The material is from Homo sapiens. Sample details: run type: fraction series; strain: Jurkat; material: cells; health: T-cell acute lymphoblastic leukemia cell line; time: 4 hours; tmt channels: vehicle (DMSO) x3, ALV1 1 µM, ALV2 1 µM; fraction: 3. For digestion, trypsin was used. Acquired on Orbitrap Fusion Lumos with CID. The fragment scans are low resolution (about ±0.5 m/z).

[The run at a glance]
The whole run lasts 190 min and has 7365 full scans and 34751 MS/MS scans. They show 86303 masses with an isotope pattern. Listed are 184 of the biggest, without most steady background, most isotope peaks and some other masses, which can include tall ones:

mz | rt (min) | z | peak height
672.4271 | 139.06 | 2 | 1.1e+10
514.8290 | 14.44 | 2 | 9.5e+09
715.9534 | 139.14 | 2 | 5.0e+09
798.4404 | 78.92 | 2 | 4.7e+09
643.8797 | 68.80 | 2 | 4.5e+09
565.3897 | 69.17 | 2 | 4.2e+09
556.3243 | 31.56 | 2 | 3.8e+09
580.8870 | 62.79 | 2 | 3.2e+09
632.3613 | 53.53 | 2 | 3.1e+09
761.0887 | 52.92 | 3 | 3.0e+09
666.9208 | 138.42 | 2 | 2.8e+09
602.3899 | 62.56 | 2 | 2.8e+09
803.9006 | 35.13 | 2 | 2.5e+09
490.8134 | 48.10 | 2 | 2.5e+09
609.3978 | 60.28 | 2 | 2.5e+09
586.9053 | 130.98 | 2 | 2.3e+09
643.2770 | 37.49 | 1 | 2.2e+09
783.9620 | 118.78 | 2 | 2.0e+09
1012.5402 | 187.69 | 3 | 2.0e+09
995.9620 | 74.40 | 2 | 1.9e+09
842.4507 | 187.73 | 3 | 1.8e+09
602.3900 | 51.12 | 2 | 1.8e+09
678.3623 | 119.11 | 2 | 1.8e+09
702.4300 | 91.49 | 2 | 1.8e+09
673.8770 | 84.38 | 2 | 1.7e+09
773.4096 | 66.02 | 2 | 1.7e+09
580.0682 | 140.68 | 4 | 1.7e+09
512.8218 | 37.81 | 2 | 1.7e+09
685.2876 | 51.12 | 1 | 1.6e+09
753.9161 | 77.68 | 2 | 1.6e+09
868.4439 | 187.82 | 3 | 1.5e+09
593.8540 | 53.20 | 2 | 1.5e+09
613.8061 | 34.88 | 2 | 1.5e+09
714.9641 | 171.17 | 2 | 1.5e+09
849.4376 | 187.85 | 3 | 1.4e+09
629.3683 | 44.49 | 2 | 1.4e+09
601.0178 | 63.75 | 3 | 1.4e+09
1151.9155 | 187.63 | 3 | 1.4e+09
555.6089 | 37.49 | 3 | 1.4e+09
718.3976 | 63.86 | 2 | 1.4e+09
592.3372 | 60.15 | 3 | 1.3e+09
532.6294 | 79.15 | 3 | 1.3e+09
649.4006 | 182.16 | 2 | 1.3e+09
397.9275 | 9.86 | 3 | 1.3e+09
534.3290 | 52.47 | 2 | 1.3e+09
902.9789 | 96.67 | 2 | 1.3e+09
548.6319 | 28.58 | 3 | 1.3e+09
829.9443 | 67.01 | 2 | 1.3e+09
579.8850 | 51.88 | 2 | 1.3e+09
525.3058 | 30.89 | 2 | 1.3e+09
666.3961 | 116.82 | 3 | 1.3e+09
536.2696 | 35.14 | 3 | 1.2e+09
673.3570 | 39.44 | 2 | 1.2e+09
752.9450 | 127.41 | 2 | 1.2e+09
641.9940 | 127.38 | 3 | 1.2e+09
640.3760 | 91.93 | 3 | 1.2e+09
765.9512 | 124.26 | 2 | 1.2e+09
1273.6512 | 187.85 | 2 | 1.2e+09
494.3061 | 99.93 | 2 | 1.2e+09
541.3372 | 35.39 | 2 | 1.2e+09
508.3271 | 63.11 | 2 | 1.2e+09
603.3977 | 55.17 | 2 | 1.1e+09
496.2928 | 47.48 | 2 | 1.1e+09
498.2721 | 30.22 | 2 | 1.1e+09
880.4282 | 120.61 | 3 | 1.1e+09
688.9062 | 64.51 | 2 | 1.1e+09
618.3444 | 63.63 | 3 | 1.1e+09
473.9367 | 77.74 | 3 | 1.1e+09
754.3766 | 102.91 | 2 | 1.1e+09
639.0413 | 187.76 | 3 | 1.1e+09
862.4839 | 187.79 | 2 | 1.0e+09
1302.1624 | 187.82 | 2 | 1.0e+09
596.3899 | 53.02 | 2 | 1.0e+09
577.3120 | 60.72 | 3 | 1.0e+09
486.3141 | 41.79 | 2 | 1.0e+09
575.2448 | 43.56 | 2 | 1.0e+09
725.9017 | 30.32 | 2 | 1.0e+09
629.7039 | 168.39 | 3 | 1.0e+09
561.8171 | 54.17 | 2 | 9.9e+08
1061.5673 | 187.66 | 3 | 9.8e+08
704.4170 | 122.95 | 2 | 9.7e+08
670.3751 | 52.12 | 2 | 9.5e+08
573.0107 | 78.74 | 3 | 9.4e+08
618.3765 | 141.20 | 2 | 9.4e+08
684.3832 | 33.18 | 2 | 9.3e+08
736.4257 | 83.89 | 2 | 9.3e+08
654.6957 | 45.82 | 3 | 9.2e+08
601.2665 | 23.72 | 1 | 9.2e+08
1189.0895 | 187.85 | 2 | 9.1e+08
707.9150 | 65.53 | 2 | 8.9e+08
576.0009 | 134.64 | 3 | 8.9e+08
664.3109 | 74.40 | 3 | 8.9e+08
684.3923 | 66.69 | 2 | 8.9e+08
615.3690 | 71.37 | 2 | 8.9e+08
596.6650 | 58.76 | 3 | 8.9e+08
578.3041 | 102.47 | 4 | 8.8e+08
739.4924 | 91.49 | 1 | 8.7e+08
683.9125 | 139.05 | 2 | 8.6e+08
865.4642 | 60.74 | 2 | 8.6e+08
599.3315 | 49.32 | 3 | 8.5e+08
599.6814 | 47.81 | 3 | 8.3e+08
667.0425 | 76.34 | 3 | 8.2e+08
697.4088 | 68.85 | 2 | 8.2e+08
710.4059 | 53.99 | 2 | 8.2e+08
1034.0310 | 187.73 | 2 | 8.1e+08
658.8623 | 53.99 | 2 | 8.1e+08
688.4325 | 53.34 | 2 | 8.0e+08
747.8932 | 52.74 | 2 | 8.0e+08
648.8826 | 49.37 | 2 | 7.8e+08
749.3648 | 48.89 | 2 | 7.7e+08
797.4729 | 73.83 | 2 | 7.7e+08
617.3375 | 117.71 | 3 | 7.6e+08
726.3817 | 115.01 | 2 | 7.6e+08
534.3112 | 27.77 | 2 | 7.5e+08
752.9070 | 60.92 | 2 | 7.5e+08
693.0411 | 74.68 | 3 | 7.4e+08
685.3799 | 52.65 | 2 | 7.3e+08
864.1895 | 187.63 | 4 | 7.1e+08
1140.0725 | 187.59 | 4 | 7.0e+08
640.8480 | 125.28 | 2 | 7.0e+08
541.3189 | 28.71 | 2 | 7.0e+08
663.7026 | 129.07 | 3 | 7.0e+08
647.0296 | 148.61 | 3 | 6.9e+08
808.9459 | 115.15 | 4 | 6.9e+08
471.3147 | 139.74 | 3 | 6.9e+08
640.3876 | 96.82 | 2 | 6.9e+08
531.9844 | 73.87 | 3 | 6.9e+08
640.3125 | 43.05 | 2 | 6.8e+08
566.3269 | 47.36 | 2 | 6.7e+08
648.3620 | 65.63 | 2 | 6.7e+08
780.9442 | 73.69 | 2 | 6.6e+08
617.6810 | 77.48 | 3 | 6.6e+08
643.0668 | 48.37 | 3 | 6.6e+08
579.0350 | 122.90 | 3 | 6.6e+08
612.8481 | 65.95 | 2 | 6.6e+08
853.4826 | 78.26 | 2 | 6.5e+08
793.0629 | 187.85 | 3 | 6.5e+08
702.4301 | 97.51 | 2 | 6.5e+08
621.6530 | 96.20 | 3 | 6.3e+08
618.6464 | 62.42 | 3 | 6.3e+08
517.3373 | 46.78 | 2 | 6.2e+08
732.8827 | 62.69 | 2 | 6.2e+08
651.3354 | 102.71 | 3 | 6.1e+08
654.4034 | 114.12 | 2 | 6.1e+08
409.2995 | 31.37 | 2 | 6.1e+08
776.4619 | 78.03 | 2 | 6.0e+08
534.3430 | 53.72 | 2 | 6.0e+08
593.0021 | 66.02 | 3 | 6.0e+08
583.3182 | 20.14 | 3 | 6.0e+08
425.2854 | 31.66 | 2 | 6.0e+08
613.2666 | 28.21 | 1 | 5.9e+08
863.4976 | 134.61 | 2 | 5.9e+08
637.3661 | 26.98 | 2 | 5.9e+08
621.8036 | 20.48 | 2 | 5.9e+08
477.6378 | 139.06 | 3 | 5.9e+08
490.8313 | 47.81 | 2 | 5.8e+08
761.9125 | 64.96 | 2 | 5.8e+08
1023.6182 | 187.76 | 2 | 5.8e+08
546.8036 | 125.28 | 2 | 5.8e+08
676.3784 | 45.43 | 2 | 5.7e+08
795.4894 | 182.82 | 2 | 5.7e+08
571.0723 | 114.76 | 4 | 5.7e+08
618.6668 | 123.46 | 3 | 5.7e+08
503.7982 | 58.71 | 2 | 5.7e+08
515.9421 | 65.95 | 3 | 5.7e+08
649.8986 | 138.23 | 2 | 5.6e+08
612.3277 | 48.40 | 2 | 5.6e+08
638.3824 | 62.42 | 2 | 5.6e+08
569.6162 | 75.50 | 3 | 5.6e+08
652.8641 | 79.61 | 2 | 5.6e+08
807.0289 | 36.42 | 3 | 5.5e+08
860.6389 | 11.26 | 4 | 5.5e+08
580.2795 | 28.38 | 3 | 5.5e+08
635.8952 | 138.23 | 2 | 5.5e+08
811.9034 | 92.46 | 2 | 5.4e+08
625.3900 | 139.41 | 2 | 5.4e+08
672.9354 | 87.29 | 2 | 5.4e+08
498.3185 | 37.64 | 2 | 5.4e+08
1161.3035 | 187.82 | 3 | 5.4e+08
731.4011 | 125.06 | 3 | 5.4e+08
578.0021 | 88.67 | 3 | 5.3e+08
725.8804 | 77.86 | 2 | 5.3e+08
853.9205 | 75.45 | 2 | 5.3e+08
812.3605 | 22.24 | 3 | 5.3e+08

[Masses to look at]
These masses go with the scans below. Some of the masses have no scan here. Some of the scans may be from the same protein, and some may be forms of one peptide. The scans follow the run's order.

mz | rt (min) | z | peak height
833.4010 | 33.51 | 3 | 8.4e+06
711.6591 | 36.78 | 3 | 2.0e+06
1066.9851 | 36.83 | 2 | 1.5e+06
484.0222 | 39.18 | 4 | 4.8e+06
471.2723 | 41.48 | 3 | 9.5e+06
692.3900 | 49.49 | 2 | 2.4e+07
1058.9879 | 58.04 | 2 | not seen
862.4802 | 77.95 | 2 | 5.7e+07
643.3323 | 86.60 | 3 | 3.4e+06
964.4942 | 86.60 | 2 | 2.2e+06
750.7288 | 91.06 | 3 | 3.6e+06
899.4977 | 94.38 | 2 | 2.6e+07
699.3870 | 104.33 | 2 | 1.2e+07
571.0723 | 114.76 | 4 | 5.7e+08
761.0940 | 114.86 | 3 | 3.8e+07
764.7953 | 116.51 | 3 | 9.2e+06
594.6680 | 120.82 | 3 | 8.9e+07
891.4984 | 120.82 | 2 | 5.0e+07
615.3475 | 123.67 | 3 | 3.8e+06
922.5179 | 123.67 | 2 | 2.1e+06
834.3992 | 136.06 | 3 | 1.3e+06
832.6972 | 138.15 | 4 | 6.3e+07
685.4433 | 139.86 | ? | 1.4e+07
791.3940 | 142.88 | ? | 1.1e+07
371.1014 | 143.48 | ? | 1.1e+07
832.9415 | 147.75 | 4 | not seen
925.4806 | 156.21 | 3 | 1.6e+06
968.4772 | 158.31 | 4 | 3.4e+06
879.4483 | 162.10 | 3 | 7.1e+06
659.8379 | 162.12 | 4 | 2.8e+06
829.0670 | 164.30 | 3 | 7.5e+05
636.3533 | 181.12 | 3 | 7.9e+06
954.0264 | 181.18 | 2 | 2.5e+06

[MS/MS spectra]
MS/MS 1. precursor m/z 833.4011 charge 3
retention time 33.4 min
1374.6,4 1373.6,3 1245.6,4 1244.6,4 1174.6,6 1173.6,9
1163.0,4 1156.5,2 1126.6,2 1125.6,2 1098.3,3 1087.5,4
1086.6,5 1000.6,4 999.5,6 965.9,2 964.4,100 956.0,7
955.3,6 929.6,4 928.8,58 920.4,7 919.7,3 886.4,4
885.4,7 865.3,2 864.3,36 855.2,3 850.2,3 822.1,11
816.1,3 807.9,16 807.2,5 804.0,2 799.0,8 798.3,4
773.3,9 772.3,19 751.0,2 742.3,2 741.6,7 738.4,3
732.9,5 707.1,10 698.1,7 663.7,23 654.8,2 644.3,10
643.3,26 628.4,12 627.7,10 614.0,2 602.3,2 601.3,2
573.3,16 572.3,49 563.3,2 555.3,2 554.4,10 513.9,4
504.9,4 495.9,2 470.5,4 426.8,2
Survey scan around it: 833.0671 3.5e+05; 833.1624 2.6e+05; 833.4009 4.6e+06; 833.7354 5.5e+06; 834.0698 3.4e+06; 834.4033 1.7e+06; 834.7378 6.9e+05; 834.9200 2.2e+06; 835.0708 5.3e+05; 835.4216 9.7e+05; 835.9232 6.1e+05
Proposed peptide: [TMT6plex]-NWAHNSSVEASSNLEAPGNER
Assignment confidence: very high
Fragment matches: {"572.3": "y5", "643.3": "y6", "772.3": "y7", "885.4": "y8", "999.5": "y9", "1086.6": "y10", "1173.6": "y11", "1244.6": "y12", "1373.6": "y13", "601.3": "b3", "738.4": "b4", "513.9": "b7++", "1125.6": "b8", "563.3": "b8++", "663.7": "b10++", "707.1": "b11++", "864.3": "b14++", "928.8": "b15++", "964.4": "b16++", "798.3": "b13-H2O++", "644.3": "y6 isotope", "773.3": "y7 isotope", "886.4": "y8 isotope", "1000.6": "y9 isotope", "1087.5": "y10 isotope", "1126.6": "b8 isotope", "1174.6": "y11 isotope"}

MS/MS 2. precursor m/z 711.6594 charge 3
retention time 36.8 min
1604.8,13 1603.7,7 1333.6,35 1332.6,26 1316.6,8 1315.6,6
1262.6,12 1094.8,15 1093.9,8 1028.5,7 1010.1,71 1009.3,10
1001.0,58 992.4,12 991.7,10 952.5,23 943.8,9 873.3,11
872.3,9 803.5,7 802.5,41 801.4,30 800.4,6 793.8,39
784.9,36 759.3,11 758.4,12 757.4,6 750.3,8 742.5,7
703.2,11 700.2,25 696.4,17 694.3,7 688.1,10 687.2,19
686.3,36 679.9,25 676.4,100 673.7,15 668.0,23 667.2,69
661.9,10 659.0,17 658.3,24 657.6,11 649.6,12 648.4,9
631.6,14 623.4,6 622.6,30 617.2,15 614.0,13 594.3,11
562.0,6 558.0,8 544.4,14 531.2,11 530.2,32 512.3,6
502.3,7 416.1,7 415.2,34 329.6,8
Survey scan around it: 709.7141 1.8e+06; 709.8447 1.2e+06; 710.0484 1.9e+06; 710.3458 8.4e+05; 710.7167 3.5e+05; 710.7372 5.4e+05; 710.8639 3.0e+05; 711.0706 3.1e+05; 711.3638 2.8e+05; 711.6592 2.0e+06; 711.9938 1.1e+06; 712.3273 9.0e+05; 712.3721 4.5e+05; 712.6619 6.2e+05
Proposed peptide: [TMT6plex]-LGGSPTNGNSM[Oxidation]APSSPDSDP
Assignment confidence: high
Fragment matches: {"530.2": "y5", "617.2": "y6", "801.4": "y8", "872.3": "y9", "544.4": "b4", "742.5": "b6", "558.0": "b10++", "631.6": "b11++", "1332.6": "b12", "667.2": "b12++", "1603.7": "b15", "802.5": "b15++", "415.2": "y4-H2O", "512.3": "y5-H2O", "686.3": "y7-H2O", "622.6": "b11-H2O++", "1315.6": "b12-NH3", "1009.3": "b19++ or b9-H2O", "416.1": "y4-H2O isotope", "531.2": "y5 isotope", "687.2": "y7-H2O isotope"}

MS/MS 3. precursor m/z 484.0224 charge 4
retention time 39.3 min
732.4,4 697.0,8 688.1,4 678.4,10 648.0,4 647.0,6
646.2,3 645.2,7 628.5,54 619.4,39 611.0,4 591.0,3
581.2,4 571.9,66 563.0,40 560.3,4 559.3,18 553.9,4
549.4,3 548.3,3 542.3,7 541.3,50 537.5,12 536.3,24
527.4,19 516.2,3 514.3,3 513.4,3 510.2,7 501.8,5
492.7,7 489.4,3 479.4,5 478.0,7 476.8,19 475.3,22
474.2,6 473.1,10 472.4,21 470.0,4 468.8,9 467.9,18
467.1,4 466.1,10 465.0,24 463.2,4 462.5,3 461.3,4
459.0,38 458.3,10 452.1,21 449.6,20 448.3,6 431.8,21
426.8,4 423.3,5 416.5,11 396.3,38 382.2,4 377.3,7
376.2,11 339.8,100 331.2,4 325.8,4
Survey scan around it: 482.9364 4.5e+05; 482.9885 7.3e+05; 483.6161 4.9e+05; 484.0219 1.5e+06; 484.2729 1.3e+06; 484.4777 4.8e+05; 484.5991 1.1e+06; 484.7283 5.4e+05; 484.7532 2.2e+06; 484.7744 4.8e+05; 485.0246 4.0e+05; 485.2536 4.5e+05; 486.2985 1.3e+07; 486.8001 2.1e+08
Proposed peptide: [TMT6plex]-TPIHLASAC[Carbamidomethyl]GHTAVLR
Assignment confidence: very high
Fragment matches: {"458.3": "y4", "559.3": "y5", "536.3": "y10++", "571.9": "y11++", "628.5": "y12++", "331.2": "b1", "541.3": "b3", "678.4": "b4", "339.8": "b4++", "396.3": "b5++", "431.8": "b6++", "475.3": "b7++", "619.4": "b10++", "513.4": "a3", "560.3": "y5 isotope"}

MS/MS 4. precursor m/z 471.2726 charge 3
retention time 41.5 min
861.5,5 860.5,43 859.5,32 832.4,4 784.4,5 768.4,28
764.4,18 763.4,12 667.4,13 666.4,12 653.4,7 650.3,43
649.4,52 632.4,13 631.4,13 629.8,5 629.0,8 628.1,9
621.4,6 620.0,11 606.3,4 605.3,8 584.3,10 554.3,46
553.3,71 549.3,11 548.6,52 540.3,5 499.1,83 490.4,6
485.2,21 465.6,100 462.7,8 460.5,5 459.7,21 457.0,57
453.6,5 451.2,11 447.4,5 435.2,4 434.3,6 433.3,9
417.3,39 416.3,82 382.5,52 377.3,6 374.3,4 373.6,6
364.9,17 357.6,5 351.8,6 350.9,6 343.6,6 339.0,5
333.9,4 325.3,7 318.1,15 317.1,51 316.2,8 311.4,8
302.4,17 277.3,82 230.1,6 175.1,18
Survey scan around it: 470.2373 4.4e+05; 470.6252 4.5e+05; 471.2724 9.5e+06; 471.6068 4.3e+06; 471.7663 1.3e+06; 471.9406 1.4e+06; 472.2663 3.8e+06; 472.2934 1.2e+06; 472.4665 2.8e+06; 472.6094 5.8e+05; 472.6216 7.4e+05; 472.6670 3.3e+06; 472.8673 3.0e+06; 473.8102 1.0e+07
Proposed peptide: [TMT6plex]-FGNTPLHVAAR
Assignment confidence: very high
Fragment matches: {"175.1": "y1", "317.1": "y3", "416.3": "y4", "553.3": "y5", "277.3": "y5++", "666.4": "y6", "333.9": "y6++", "763.4": "y7", "382.5": "y7++", "377.3": "b1", "649.4": "b4", "859.5": "b6", "499.1": "b7++", "548.6": "b8++", "584.3": "b9++", "631.4": "b4-H2O", "364.9": "b5-H2O++", "621.4": "a4", "465.6": "precursor-H2O+++"}

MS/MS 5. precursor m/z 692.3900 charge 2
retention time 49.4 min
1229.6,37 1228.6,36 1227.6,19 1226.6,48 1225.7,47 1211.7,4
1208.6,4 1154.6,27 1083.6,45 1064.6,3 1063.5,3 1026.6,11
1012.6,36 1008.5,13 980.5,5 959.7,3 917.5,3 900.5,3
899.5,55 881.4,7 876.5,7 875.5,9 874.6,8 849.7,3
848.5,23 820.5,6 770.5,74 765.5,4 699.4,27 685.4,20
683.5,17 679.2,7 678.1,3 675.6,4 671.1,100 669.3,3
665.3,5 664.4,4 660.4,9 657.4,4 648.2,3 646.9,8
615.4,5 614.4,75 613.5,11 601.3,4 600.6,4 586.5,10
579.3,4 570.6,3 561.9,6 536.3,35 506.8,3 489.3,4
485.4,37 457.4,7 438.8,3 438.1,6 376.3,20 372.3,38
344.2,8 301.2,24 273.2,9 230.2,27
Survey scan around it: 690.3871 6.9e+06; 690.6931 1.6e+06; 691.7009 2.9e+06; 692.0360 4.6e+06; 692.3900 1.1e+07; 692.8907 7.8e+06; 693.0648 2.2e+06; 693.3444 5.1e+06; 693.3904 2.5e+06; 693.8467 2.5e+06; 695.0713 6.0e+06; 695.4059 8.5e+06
Proposed peptide: [TMT6plex]-AALEAYC[Carbamidomethyl]K[TMT6plex]
Assignment confidence: very high
Fragment matches: {"376.3": "y1", "536.3": "y2", "699.4": "y3", "770.5": "y4", "899.5": "y5", "1012.6": "y6", "506.8": "y6++", "1083.6": "y7", "301.2": "b1", "372.3": "b2", "485.4": "b3", "614.4": "b4", "685.4": "b5", "848.5": "b6", "1008.5": "b7", "881.4": "y5-H2O", "273.2": "a1", "344.2": "a2", "457.4": "a3", "586.5": "a4", "657.4": "a5", "820.5": "a6", "980.5": "a7", "683.5": "precursor-H2O++", "615.4": "b4 isotope", "900.5": "y5 isotope"}

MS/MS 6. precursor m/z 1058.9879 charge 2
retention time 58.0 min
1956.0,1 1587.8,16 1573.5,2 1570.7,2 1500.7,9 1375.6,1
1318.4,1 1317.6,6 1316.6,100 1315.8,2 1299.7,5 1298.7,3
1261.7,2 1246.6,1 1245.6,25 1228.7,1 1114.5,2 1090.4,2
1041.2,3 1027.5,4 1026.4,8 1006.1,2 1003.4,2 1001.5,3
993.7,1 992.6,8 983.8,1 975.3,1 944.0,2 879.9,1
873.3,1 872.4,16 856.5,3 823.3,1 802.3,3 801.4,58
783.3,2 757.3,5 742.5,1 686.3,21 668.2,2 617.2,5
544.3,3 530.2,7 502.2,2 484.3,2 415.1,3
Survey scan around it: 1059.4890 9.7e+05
Against scan 2, this peptide measures about 16.00 Da lighter. Recurring here: scan 2's b4, b6, y5, y6, y8 and y9. Shifted by that mass: scan 2's b12 to 1316.6, b15 to 1587.8.
Proposed peptide: [TMT6plex]-LGGSPTNGNSMAPSSPDSDP
Assignment confidence: high
Fragment matches: {"530.2": "y5", "617.2": "y6", "801.4": "y8", "872.4": "y9", "1090.4": "y11", "544.3": "b4", "742.5": "b6", "856.5": "b7", "1027.5": "b9", "1114.5": "b10", "1245.6": "b11", "1316.6": "b12", "1500.7": "b14", "1587.8": "b15", "415.1": "y4-H2O", "686.3": "y7-H2O", "783.3": "y8-H2O", "1298.7": "b12-H2O", "1299.7": "b12-NH3", "1570.7": "b15-NH3", "802.3": "y8 isotope", "873.3": "y9 isotope", "1246.6": "b11 isotope", "1317.6": "b12 isotope"}

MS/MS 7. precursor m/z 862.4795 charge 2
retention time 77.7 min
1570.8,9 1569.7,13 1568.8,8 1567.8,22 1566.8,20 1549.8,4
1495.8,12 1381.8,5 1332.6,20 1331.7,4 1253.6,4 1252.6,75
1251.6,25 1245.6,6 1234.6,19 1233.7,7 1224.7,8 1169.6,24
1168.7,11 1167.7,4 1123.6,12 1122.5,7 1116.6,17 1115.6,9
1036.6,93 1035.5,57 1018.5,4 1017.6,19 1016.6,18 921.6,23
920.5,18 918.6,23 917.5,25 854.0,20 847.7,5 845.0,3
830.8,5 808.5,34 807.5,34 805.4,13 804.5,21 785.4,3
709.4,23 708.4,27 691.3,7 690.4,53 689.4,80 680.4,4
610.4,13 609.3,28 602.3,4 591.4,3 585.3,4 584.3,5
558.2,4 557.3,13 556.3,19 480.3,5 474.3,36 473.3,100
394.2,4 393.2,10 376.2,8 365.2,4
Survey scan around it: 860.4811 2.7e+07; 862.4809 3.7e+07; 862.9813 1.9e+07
Proposed peptide: [TMT6plex]-YSEVVLDSEPK[TMT6plex]
Assignment confidence: very high
Fragment matches: {"376.2": "y1", "473.3": "y2", "602.3": "y3", "689.4": "y4", "804.5": "y5", "917.5": "y6", "1016.6": "y7", "1115.6": "y8", "1331.7": "y10", "393.2": "b1", "480.3": "b2", "609.3": "b3", "708.4": "b4", "807.5": "b5", "920.5": "b6", "1035.5": "b7", "1122.5": "b8", "1251.6": "b9", "584.3": "y3-H2O", "591.4": "b3-H2O", "1017.6": "b7-H2O", "1233.7": "b9-H2O", "365.2": "a1", "680.4": "a4", "394.2": "b1 isotope", "474.3": "y2 isotope", "610.4": "b3 isotope", "805.4": "y5 isotope", "1018.5": "b7-H2O isotope"}

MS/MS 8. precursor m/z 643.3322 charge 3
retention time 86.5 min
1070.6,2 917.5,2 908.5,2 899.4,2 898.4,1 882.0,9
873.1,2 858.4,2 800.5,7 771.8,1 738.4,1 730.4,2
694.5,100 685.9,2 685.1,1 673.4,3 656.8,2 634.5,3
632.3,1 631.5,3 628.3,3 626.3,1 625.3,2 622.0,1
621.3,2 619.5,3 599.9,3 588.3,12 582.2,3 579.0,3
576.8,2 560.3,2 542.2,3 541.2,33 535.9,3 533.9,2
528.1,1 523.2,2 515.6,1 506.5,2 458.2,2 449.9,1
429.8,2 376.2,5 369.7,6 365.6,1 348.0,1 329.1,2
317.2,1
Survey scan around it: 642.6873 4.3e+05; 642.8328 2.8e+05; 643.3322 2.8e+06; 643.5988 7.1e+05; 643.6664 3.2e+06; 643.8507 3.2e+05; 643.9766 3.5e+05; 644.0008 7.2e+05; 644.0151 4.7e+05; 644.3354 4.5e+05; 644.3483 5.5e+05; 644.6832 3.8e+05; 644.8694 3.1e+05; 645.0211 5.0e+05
Proposed peptide: [TMT6plex]-SENLGQGDK[TMT6plex]PDYF
Assignment confidence: very high
Fragment matches: {"541.2": "y4", "1070.6": "y7", "535.9": "y7++", "599.9": "y8++", "628.3": "y9++", "673.4": "b4", "858.4": "b6", "429.8": "b6++", "458.2": "b7++", "694.5": "b9++", "800.5": "b11++", "882.0": "b12++", "523.2": "y4-H2O", "619.5": "y9-H2O++"}

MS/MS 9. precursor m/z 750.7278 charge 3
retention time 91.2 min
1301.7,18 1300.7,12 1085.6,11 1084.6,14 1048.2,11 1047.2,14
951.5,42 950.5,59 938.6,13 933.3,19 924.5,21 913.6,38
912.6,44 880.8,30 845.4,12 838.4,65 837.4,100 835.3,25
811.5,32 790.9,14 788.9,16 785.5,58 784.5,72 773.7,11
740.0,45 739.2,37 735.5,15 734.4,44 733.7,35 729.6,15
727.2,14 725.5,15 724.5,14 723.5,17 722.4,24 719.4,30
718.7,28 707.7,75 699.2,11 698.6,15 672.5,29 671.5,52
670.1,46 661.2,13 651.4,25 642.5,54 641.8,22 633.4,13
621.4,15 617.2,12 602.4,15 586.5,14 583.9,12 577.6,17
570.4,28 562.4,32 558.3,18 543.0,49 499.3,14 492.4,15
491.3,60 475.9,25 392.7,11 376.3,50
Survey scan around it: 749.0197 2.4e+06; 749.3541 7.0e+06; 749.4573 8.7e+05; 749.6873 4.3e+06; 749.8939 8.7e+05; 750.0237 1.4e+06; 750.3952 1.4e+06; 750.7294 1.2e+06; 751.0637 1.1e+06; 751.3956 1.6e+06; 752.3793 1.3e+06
Proposed peptide: [TMT6plex]-SQILIQN[Deamidated]GSEIDC[Carbamidomethyl]ADK[TMT6plex]
Assignment confidence: high
Fragment matches: {"376.3": "y1", "491.3": "y2", "562.4": "y3", "722.4": "y4", "837.4": "y5", "950.5": "y6", "475.9": "y6++", "583.9": "y8++", "670.1": "y10++", "733.7": "y11++", "558.3": "b3", "671.5": "b4", "784.5": "b5", "912.6": "b6", "1084.6": "b8", "543.0": "b8++", "586.5": "b9++", "1300.7": "b10", "707.7": "b11++", "880.8": "b14++", "641.8": "b10-H2O++", "698.6": "b11-H2O++", "492.4": "y2 isotope", "672.5": "b4 isotope", "838.4": "y5 isotope", "951.5": "y6 isotope", "1085.6": "b8 isotope"}

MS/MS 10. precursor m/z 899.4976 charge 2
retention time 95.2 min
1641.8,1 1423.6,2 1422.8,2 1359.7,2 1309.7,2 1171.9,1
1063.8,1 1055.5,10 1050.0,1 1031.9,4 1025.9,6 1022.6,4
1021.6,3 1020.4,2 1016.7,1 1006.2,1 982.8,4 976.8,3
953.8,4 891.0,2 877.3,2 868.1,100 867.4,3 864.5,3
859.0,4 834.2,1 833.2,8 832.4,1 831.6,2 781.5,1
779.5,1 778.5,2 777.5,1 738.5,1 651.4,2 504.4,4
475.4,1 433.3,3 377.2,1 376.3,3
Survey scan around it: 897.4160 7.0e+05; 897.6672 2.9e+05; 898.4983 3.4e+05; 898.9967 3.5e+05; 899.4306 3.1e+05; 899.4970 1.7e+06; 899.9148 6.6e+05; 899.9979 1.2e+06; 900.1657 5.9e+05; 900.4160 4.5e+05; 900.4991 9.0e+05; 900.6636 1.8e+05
Proposed peptide: [TMT6plex]-M[Oxidation]LGTEGGEGFVVK[TMT6plex]
Assignment confidence: high
Fragment matches: {"376.3": "y1", "475.4": "y2", "778.5": "y5", "1021.6": "y8", "1422.8": "b12", "1423.6": "b12 isotope"}

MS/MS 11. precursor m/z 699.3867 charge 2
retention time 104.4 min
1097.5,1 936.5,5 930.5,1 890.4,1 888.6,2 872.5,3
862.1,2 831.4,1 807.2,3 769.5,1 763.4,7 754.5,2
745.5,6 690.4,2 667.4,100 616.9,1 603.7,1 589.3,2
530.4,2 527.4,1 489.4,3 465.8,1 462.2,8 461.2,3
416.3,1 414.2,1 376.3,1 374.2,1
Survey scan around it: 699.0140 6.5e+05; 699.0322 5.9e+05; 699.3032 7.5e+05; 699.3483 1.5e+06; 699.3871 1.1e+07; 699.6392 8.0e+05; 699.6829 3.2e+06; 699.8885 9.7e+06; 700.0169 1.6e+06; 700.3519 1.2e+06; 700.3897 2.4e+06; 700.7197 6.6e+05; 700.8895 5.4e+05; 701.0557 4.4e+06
Proposed peptide: [TMT6plex]-AIIM[Oxidation]FDVTSR
Assignment confidence: moderate
Fragment matches: {"462.2": "y4", "936.5": "b6", "690.4": "precursor-H2O++"}

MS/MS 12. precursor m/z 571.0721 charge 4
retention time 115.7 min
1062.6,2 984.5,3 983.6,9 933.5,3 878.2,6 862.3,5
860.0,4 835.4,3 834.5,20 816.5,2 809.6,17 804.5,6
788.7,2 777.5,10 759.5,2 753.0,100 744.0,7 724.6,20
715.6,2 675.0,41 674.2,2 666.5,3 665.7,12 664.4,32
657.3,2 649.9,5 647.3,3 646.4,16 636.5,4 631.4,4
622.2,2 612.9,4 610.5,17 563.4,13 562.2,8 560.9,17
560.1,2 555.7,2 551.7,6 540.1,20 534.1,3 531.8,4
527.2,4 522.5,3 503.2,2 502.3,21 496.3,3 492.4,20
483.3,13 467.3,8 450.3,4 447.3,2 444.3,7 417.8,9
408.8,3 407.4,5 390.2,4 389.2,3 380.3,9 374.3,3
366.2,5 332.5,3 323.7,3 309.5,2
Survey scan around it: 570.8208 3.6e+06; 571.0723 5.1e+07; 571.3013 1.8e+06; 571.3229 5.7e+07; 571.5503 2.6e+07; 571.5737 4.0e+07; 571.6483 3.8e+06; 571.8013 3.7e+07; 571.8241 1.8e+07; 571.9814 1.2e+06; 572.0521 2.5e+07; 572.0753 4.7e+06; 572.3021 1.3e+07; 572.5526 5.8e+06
Proposed peptide: [TMT6plex]-YVATLGVEVHPLVFHTNR
Assignment confidence: very high
Fragment matches: {"390.2": "y3", "527.2": "y4", "983.6": "y8", "560.9": "y9++", "610.5": "y10++", "675.0": "y11++", "724.6": "y12++", "753.0": "y13++", "502.3": "y13+++", "809.6": "y14++", "540.1": "y14+++", "860.0": "y15++", "563.4": "b3", "664.4": "b4", "777.5": "b5", "834.5": "b6", "417.8": "b6++", "933.5": "b7", "1062.6": "b8", "649.9": "b10++", "804.5": "b13++", "878.2": "b14++", "646.4": "b4-H2O", "759.5": "b5-H2O", "816.5": "b6-H2O", "636.5": "a4", "483.3": "y12+++ or y8-H2O++", "492.4": "b2 or y8++", "647.3": "b4-H2O isotope", "835.4": "b6 isotope", "984.5": "y8 isotope"}

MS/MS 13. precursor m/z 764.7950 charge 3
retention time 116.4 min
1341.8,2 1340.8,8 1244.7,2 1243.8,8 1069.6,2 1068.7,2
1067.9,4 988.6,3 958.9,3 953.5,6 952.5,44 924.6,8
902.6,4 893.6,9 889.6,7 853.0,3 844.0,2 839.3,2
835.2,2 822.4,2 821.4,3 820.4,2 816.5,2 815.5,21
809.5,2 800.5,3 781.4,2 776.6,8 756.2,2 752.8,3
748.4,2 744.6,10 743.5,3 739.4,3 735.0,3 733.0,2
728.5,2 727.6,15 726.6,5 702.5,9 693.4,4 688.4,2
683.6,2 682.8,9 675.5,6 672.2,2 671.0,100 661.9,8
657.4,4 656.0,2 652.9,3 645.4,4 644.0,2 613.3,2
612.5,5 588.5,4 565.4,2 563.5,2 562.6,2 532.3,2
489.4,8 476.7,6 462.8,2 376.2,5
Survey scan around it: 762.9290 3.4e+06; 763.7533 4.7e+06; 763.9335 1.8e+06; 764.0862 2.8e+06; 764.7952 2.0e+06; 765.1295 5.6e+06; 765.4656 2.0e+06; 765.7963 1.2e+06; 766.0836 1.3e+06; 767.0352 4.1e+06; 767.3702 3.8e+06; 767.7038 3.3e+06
Proposed peptide: [TMT6plex]-SSQLVAHPPGTVITSVIK[TMT6plex]
Assignment confidence: very high
Fragment matches: {"489.4": "y2", "588.5": "y3", "675.5": "y4", "776.6": "y5", "889.6": "y6", "1243.8": "y10", "1340.8": "y11", "671.0": "y11++", "739.4": "y12++", "532.3": "b3", "645.4": "b4", "744.6": "b5", "815.5": "b6", "952.5": "b7", "652.9": "b11++", "702.5": "b12++", "809.5": "b14++", "853.0": "b15++", "902.6": "b16++", "657.4": "y4-H2O", "661.9": "y11-H2O++", "844.0": "b15-H2O++", "893.6": "b16-H2O++", "924.6": "a7", "816.5": "b6 isotope", "953.5": "b7 isotope", "1244.7": "y10 isotope", "1341.8": "y11 isotope"}

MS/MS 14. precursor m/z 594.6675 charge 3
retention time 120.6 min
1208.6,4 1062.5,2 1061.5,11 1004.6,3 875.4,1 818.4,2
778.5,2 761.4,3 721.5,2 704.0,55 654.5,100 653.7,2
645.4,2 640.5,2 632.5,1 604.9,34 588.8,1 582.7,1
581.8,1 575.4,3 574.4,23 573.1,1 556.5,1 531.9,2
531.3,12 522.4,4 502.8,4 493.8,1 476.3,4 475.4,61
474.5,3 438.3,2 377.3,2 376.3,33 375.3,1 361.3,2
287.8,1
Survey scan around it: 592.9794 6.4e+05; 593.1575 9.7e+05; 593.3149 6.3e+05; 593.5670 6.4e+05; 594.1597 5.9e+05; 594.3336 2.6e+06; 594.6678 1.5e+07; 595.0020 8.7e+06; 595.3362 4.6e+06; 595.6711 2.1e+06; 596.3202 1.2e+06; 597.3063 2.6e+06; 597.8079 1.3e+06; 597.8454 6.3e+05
Proposed peptide: [TMT6plex]-MLGTEGGEGFVVK[TMT6plex]
Assignment confidence: very high
Fragment matches: {"376.3": "y1", "475.4": "y2", "574.4": "y3", "721.5": "y4", "761.4": "b5", "818.4": "b6", "875.4": "b7", "1004.6": "b8", "1061.5": "b9", "1208.6": "b10", "604.9": "b10++", "654.5": "b11++", "704.0": "b12++", "522.4": "b9-H2O++", "645.4": "b11-H2O++", "531.3": "b3 or b9++", "377.3": "y1 isotope", "476.3": "y2 isotope", "575.4": "y3 isotope", "1062.5": "b9 isotope"}

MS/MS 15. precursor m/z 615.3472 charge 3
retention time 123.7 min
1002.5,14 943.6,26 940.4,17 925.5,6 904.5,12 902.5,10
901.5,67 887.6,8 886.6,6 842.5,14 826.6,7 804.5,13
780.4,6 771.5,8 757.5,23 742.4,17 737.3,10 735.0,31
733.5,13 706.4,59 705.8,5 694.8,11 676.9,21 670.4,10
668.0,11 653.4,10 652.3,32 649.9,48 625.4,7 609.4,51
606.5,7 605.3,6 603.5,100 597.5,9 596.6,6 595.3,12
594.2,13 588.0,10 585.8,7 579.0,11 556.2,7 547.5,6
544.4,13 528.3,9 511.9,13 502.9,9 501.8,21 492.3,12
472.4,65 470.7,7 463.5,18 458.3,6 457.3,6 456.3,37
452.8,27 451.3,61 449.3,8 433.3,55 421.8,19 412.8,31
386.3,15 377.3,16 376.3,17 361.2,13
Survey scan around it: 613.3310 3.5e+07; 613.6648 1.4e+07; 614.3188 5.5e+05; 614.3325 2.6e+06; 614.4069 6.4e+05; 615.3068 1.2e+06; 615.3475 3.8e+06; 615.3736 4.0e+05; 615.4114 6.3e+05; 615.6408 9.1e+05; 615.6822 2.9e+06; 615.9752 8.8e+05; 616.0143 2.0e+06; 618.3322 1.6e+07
Proposed peptide: [TMT6plex]-VNINTATPAQLMSVR
Assignment confidence: very high
Fragment matches: {"361.2": "y3", "492.3": "y4", "605.3": "y5", "733.5": "y6", "804.5": "y7", "901.5": "y8", "451.3": "y8++", "1002.5": "y9", "501.8": "y9++", "588.0": "y11++", "670.4": "b4", "771.5": "b5", "842.5": "b6", "943.6": "b7", "472.4": "b7++", "676.9": "b11++", "742.4": "b12++", "925.5": "b7-H2O", "463.5": "b7-H2O++", "547.5": "b9-H2O++", "668.0": "b11-H2O++", "826.6": "b14-H2O++", "609.4": "precursor-H2O+++", "902.5": "y8 isotope"}

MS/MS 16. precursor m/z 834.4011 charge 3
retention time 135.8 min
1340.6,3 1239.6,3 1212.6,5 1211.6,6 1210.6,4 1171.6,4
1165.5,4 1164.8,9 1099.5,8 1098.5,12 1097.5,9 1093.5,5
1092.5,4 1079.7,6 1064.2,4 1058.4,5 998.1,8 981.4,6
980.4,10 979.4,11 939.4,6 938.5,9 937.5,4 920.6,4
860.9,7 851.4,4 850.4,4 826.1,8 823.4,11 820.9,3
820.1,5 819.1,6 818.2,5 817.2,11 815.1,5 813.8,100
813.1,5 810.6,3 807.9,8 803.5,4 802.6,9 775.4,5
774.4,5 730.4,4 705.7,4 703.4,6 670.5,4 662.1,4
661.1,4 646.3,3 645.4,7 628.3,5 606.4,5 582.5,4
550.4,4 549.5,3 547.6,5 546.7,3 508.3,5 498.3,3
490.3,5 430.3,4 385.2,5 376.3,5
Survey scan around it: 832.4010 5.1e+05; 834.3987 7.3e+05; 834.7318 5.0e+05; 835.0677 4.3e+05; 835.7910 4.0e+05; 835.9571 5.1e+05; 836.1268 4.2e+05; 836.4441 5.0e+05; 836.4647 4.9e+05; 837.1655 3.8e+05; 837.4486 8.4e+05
Proposed peptide: [TMT6plex]-M[Oxidation]WTADEIAQLC[Carbamidomethyl]YEHYGIR
Assignment confidence: very high
Fragment matches: {"508.3": "y4", "645.4": "y5", "774.4": "y6", "937.5": "y7", "1097.5": "y8", "1210.6": "y9", "850.4": "b5", "979.4": "b6", "1092.5": "b7", "1098.5": "b16-H2O++"}

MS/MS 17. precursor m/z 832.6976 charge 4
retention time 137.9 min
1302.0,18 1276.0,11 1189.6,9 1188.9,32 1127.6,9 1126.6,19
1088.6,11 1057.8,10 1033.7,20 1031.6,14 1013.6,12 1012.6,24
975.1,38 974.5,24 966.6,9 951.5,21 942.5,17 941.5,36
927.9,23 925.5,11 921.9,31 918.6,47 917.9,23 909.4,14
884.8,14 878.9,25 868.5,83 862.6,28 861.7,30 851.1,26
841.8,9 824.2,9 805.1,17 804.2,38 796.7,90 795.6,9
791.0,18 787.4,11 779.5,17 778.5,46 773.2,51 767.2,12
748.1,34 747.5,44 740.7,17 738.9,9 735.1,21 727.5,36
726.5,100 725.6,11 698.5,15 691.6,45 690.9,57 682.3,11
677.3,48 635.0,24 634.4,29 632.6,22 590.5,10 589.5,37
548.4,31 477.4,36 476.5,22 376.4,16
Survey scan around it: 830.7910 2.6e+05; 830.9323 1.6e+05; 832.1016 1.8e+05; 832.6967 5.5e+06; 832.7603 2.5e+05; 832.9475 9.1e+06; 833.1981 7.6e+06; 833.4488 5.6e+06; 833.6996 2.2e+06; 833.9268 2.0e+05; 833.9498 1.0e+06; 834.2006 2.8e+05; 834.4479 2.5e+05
Proposed peptide: [TMT6plex]-FVIHPESNNLIIIETDHNAYTEATK[TMT6plex]
Assignment confidence: very high
Fragment matches: {"376.4": "y1", "477.4": "y2", "548.4": "y3", "677.3": "y4", "778.5": "y5", "941.5": "y6", "1012.6": "y7", "1126.6": "y8", "632.6": "y9++", "740.7": "y11++", "861.7": "y13++", "917.9": "y14++", "974.5": "y15++", "1188.9": "y19++", "1302.0": "y21++", "868.5": "y21+++", "589.5": "b3", "726.5": "b4", "634.4": "b9++", "690.9": "b10++", "747.5": "b11++", "804.2": "b12++", "735.1": "b17+++", "773.2": "b18+++", "796.7": "b19+++", "1276.0": "b20++", "884.8": "b21+++", "698.5": "a4", "951.5": "b23+++ or y23+++", "590.5": "b3 isotope", "727.5": "b4 isotope", "779.5": "y5 isotope", "942.5": "y6 isotope", "1013.6": "y7 isotope", "1127.6": "y8 isotope"}

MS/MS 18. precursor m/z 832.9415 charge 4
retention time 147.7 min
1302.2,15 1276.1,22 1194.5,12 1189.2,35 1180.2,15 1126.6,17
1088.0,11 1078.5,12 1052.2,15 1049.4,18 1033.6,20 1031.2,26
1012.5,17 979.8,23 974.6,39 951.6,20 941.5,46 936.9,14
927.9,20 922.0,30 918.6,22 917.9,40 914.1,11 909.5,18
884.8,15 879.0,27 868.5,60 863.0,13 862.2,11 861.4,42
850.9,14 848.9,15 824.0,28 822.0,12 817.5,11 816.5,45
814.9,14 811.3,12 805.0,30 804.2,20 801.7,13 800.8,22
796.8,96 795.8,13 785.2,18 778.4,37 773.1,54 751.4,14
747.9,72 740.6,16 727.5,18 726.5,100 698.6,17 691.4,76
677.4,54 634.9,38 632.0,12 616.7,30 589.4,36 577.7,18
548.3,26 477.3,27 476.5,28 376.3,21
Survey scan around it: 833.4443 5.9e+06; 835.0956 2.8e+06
Compared with scan 17, the neutral mass is about 0.98 Da heavier. Shared peaks include scan 17's y8, y11++, y13++, y14++, y15++, y19++, y21++ and y21+++.
Proposed peptide: [TMT6plex]-FVIHPESN[Deamidated]NLIIIETDHNAYTEATK[TMT6plex]
Assignment confidence: moderate
Other candidates: [TMT6plex]-FVIHPESNN[Deamidated]LIIIETDHNAYTEATK[TMT6plex] (very low)
Fragment matches (best match): {"376.3": "y1", "477.3": "y2", "548.3": "y3", "677.4": "y4", "778.4": "y5", "941.5": "y6", "1012.5": "y7", "1126.6": "y8", "740.6": "y11++", "805.0": "y12++", "861.4": "y13++", "917.9": "y14++", "974.6": "y15++", "1031.2": "y16++", "1088.0": "y17++", "1189.2": "y19++", "1302.2": "y21++", "868.5": "y21+++", "589.4": "b3", "726.5": "b4", "634.9": "b9++", "691.4": "b10++", "747.9": "b11++", "1033.6": "b16++", "773.1": "b18+++", "1194.5": "b19++", "796.8": "b19+++", "1276.1": "b20++", "727.5": "b4 isotope"}

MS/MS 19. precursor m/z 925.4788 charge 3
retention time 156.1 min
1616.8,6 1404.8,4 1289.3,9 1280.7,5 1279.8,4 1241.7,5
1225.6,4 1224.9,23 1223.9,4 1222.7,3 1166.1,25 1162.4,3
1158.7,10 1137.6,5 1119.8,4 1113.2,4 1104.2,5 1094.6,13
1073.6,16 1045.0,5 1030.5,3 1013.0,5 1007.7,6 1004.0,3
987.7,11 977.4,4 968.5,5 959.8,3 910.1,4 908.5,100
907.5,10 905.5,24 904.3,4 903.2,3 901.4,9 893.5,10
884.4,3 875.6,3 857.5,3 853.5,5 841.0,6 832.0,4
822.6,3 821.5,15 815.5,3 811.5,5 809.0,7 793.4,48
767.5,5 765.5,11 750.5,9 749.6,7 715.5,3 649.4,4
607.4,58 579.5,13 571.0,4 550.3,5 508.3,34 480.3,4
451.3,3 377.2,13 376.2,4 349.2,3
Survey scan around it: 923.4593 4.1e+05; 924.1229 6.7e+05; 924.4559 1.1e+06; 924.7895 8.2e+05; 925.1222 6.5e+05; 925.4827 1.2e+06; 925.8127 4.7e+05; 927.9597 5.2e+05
Proposed peptide: SENLGQGDK[TMT6plex]PDYFSSVATVVYLR
Assignment confidence: very high
Fragment matches: {"451.3": "y3", "550.3": "y4", "649.4": "y5", "750.5": "y6", "821.5": "y7", "1007.7": "y9", "1094.6": "y10", "1241.7": "y11", "1404.8": "y12", "1616.8": "y14", "809.0": "y14++", "987.7": "y15++", "1045.0": "y16++", "1073.6": "y17++", "1137.6": "y18++", "1166.1": "y19++", "1222.7": "y20++", "1279.8": "y21++", "1158.7": "b9", "767.5": "b12++", "841.0": "b13++", "884.4": "b14++", "977.4": "b16++", "1013.0": "b17++", "1113.2": "b19++", "832.0": "b13-H2O++", "875.6": "b14-H2O++", "968.5": "b16-H2O++", "1004.0": "b17-H2O++", "1104.2": "b19-H2O++", "822.6": "y7 isotope"}

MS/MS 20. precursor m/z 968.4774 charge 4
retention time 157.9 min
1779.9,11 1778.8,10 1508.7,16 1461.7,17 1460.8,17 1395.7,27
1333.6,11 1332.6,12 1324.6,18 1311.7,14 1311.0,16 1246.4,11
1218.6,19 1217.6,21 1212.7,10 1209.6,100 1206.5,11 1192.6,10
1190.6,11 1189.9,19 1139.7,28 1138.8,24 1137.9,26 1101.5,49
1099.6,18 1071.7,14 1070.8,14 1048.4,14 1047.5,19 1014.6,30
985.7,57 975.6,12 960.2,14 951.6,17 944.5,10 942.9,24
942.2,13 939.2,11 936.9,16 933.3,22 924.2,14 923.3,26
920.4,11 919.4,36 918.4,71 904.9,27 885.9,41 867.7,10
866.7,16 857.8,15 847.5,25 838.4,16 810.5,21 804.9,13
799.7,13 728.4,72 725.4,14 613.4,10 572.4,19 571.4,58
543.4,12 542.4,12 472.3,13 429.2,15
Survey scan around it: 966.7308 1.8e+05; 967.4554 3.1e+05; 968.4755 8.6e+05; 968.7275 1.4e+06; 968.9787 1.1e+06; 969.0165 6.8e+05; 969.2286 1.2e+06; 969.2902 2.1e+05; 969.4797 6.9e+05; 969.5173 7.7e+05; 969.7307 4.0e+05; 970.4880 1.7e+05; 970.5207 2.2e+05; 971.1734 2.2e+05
Proposed peptide: [TMT6plex]-QNVPPWGSGVELTHLGSWVHQDGLEPC[Carbamidomethyl]QEQTR
Assignment confidence: very high
Fragment matches: {"918.4": "y7", "1047.5": "y8", "1217.6": "y10", "1332.6": "y11", "799.7": "y13++", "985.7": "y16++", "1070.8": "y18++", "1189.9": "y20++", "1246.4": "y21++", "1311.0": "y22++", "472.3": "b2", "571.4": "b3", "866.7": "b14++", "923.3": "b15++", "1137.9": "b19++", "1206.5": "b20++", "885.9": "b22+++", "951.6": "b6 or b16++", "1460.8": "y12 or y26++", "572.4": "b3 isotope", "919.4": "y7 isotope", "1048.4": "y8 isotope", "1218.6": "y10 isotope", "1333.6": "y11 isotope"}

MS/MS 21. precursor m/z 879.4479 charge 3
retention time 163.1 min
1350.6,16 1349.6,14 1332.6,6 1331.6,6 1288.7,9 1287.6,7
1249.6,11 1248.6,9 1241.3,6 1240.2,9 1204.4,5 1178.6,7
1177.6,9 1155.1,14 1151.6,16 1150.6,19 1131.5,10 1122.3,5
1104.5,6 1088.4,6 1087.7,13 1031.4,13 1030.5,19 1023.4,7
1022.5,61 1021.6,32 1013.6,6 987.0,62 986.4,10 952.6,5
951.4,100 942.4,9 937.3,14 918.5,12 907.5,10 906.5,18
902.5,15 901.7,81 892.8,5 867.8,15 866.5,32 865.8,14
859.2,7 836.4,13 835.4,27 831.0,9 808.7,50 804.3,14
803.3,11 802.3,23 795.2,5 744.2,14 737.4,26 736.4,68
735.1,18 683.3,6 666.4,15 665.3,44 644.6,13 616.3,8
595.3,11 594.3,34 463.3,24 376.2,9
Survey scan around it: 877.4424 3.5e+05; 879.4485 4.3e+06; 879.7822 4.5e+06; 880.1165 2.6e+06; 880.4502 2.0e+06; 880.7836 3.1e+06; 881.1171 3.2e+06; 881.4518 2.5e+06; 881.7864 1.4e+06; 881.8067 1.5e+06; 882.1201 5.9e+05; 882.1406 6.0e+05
Proposed peptide: [TMT6plex]-VTGEADVEFATHEDAVAAMSK[TMT6plex]
Assignment confidence: very high
Fragment matches: {"376.2": "y1", "463.3": "y2", "594.3": "y3", "665.3": "y4", "736.4": "y5", "835.4": "y6", "906.5": "y7", "1021.6": "y8", "1150.6": "y9", "1287.6": "y10", "804.3": "y13++", "918.5": "y15++", "1104.5": "y19++", "616.3": "b4", "802.3": "b6", "1030.5": "b8", "1177.6": "b9", "1248.6": "b10", "1349.6": "b11", "744.2": "b12++", "808.7": "b13++", "865.8": "b14++", "901.7": "b15++", "951.4": "b16++", "986.4": "b17++", "1022.5": "b18++", "1087.7": "b19++", "1131.5": "b20++", "1331.6": "b11-H2O", "735.1": "b12-H2O++", "595.3": "y3 isotope", "666.4": "y4 isotope", "737.4": "y5 isotope", "803.3": "b6 isotope", "836.4": "y6 isotope", "907.5": "y7 isotope", "1031.4": "b8 isotope", "1151.6": "y9 isotope", "1178.6": "b9 isotope"}

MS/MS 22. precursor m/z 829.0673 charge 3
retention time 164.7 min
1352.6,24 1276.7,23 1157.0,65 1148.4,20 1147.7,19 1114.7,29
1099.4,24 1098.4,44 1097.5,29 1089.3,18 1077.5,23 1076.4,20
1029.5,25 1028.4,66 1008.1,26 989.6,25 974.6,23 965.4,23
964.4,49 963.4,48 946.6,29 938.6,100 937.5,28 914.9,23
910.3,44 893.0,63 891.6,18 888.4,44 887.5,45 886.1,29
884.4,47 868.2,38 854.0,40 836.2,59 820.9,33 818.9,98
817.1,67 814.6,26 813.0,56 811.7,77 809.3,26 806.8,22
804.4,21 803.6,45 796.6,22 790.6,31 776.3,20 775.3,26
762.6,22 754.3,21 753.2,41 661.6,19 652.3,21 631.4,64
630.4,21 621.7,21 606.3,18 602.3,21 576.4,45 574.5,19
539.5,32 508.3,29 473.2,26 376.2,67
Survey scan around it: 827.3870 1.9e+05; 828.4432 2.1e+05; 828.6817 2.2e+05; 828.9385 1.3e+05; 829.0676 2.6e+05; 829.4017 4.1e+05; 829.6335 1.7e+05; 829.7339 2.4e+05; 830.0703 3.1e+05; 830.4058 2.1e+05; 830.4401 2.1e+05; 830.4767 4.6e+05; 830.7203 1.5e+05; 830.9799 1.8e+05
Against scan 16, this peptide measures about 16.00 Da lighter. Recurring here: that scan's y4, y7 and y8. Shifted by that mass: scan 16's b6 to 963.4, b7 to 1076.4.
Proposed peptide: [TMT6plex]-MWTADEIAQLC[Carbamidomethyl]YEHYGIR
Assignment confidence: very high
Fragment matches: {"508.3": "y4", "937.5": "y7", "1097.5": "y8", "606.3": "y9++", "884.4": "y14++", "963.4": "b6", "1076.4": "b7", "775.3": "b11++", "989.6": "b14++", "630.4": "b3-H2O"}

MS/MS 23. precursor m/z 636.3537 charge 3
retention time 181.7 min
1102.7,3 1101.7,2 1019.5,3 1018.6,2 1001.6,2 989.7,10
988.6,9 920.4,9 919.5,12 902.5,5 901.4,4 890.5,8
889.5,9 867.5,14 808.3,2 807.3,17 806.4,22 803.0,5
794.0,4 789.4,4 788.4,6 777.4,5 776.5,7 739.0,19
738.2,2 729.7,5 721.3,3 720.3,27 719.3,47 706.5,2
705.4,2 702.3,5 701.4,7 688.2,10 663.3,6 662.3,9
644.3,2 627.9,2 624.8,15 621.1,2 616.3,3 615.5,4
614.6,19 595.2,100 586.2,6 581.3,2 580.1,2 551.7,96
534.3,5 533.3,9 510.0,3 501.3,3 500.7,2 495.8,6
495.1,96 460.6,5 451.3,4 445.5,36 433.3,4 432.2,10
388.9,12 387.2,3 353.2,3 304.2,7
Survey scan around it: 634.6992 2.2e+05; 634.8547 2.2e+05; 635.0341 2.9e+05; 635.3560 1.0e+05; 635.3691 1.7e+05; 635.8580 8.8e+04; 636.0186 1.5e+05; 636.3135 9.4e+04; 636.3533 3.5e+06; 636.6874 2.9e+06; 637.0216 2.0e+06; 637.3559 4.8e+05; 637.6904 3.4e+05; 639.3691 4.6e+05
Proposed peptide: [TMT6plex]-SFLQALVLSGETQER
Assignment confidence: very high
Fragment matches: {"304.2": "y2", "432.2": "y3", "533.3": "y4", "662.3": "y5", "719.3": "y6", "806.4": "y7", "919.5": "y8", "1018.6": "y9", "705.4": "b4", "776.5": "b5", "388.9": "b5++", "889.5": "b6", "445.5": "b6++", "988.6": "b7", "495.1": "b7++", "1101.7": "b8", "551.7": "b8++", "595.2": "b9++", "688.2": "b11++", "701.4": "y6-H2O", "788.4": "y7-H2O", "901.4": "y8-H2O", "902.5": "y8-NH3", "614.6": "b10-H2O++", "433.3": "y3 isotope", "720.3": "y6 isotope", "920.4": "y8 isotope"}

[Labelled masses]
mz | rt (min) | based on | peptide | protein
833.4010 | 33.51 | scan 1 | [TMT6plex]-NWAHNSSVEASSNLEAPGNER | ADAT1
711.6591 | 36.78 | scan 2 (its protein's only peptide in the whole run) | [TMT6plex]-LGGSPTNGNSM[Oxidation]APSSPDSDP | NUDT10 (or a close relative) (rests on one peptide)
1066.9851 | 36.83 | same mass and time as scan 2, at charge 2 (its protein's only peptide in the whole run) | [TMT6plex]-LGGSPTNGNSM[Oxidation]APSSPDSDP | NUDT10 (or a close relative) (rests on one peptide)
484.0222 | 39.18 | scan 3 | [TMT6plex]-TPIHLASAC[Carbamidomethyl]GHTAVLR | ANKRD52
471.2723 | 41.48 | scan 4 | [TMT6plex]-FGNTPLHVAAR | ANKRD52
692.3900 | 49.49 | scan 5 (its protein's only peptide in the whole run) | [TMT6plex]-AALEAYC[Carbamidomethyl]K[TMT6plex] | ANAPC2 (rests on one peptide)
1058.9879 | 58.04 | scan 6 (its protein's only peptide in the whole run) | [TMT6plex]-LGGSPTNGNSMAPSSPDSDP | NUDT10 (or a close relative) (rests on one peptide)
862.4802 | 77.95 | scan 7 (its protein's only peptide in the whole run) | [TMT6plex]-YSEVVLDSEPK[TMT6plex] | SIT1 (rests on one peptide)
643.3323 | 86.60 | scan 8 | [TMT6plex]-SENLGQGDK[TMT6plex]PDYF | RPA1
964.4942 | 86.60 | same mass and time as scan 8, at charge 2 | [TMT6plex]-SENLGQGDK[TMT6plex]PDYF | RPA1
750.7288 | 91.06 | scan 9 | [TMT6plex]-SQILIQN[Deamidated]GSEIDC[Carbamidomethyl]ADK[TMT6plex] | ANKRD52
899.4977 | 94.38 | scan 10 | [TMT6plex]-M[Oxidation]LGTEGGEGFVVK[TMT6plex] | HNRNPH1
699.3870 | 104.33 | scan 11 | [TMT6plex]-AIIM[Oxidation]FDVTSR (uncertain) | RAN, if the peptide is right
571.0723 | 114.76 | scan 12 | [TMT6plex]-YVATLGVEVHPLVFHTNR | RAN
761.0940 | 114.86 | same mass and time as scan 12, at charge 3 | [TMT6plex]-YVATLGVEVHPLVFHTNR | RAN
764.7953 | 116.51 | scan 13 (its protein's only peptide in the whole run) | [TMT6plex]-SSQLVAHPPGTVITSVIK[TMT6plex] | ELF1 (rests on one peptide)
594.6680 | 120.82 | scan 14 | [TMT6plex]-MLGTEGGEGFVVK[TMT6plex] | HNRNPH1
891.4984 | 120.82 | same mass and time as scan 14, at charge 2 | [TMT6plex]-MLGTEGGEGFVVK[TMT6plex] | HNRNPH1
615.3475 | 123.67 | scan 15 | [TMT6plex]-VNINTATPAQLMSVR | EEPD1
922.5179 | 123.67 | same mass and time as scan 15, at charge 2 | [TMT6plex]-VNINTATPAQLMSVR | EEPD1
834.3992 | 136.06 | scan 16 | [TMT6plex]-M[Oxidation]WTADEIAQLC[Carbamidomethyl]YEHYGIR | ADAT1
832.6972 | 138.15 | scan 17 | [TMT6plex]-FVIHPESNNLIIIETDHNAYTEATK[TMT6plex] | SF3B3
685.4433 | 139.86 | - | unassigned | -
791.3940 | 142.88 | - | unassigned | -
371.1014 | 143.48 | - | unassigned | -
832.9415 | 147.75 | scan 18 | [TMT6plex]-FVIHPESN[Deamidated]NLIIIETDHNAYTEATK[TMT6plex] (site uncertain) | SF3B3
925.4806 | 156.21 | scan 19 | SENLGQGDK[TMT6plex]PDYFSSVATVVYLR | RPA1
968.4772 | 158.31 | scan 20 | [TMT6plex]-QNVPPWGSGVELTHLGSWVHQDGLEPC[Carbamidomethyl]QEQTR | PSD4
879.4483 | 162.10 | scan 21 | [TMT6plex]-VTGEADVEFATHEDAVAAMSK[TMT6plex] | HNRNPH1
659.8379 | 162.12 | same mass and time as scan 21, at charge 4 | [TMT6plex]-VTGEADVEFATHEDAVAAMSK[TMT6plex] | HNRNPH1
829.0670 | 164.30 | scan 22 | [TMT6plex]-MWTADEIAQLC[Carbamidomethyl]YEHYGIR | ADAT1
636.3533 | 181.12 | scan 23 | [TMT6plex]-SFLQALVLSGETQER | PSD4
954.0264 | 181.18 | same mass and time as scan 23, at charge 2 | [TMT6plex]-SFLQALVLSGETQER | PSD4

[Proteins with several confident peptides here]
- Scans 1, 16 and 22: 2 peptides of tRNA-specific adenosine deaminase 1 (ADAT1, Q9BUB4). These scans cover residues 1-18 and 164-184 of its 502 residues.
- Scans 3, 4 and 9: 3 peptides of Serine/threonine-protein phosphatase 6 regulatory ankyrin repeat subunit C (ANKRD52, Q8NB46). These scans cover residues 322-348 and 756-771 of its 1076 residues.
- Scans 8 and 19: 2 peptides of Replication protein A 70 kDa DNA-binding subunit (RPA1, P27694). These scans cover residues 450-472 of its 616 residues.
- Scans 10, 14 and 21: 2 peptides of Heterogeneous nuclear ribonucleoprotein H (HNRNPH1, P31943). These scans cover residues 2-14 and 327-347 of its 449 residues.
- Scans 20 and 23: 2 peptides of PH and SEC7 domain-containing protein 4 (PSD4, Q8NDX1). These scans cover residues 61-92 and 641-655 of its 1056 residues.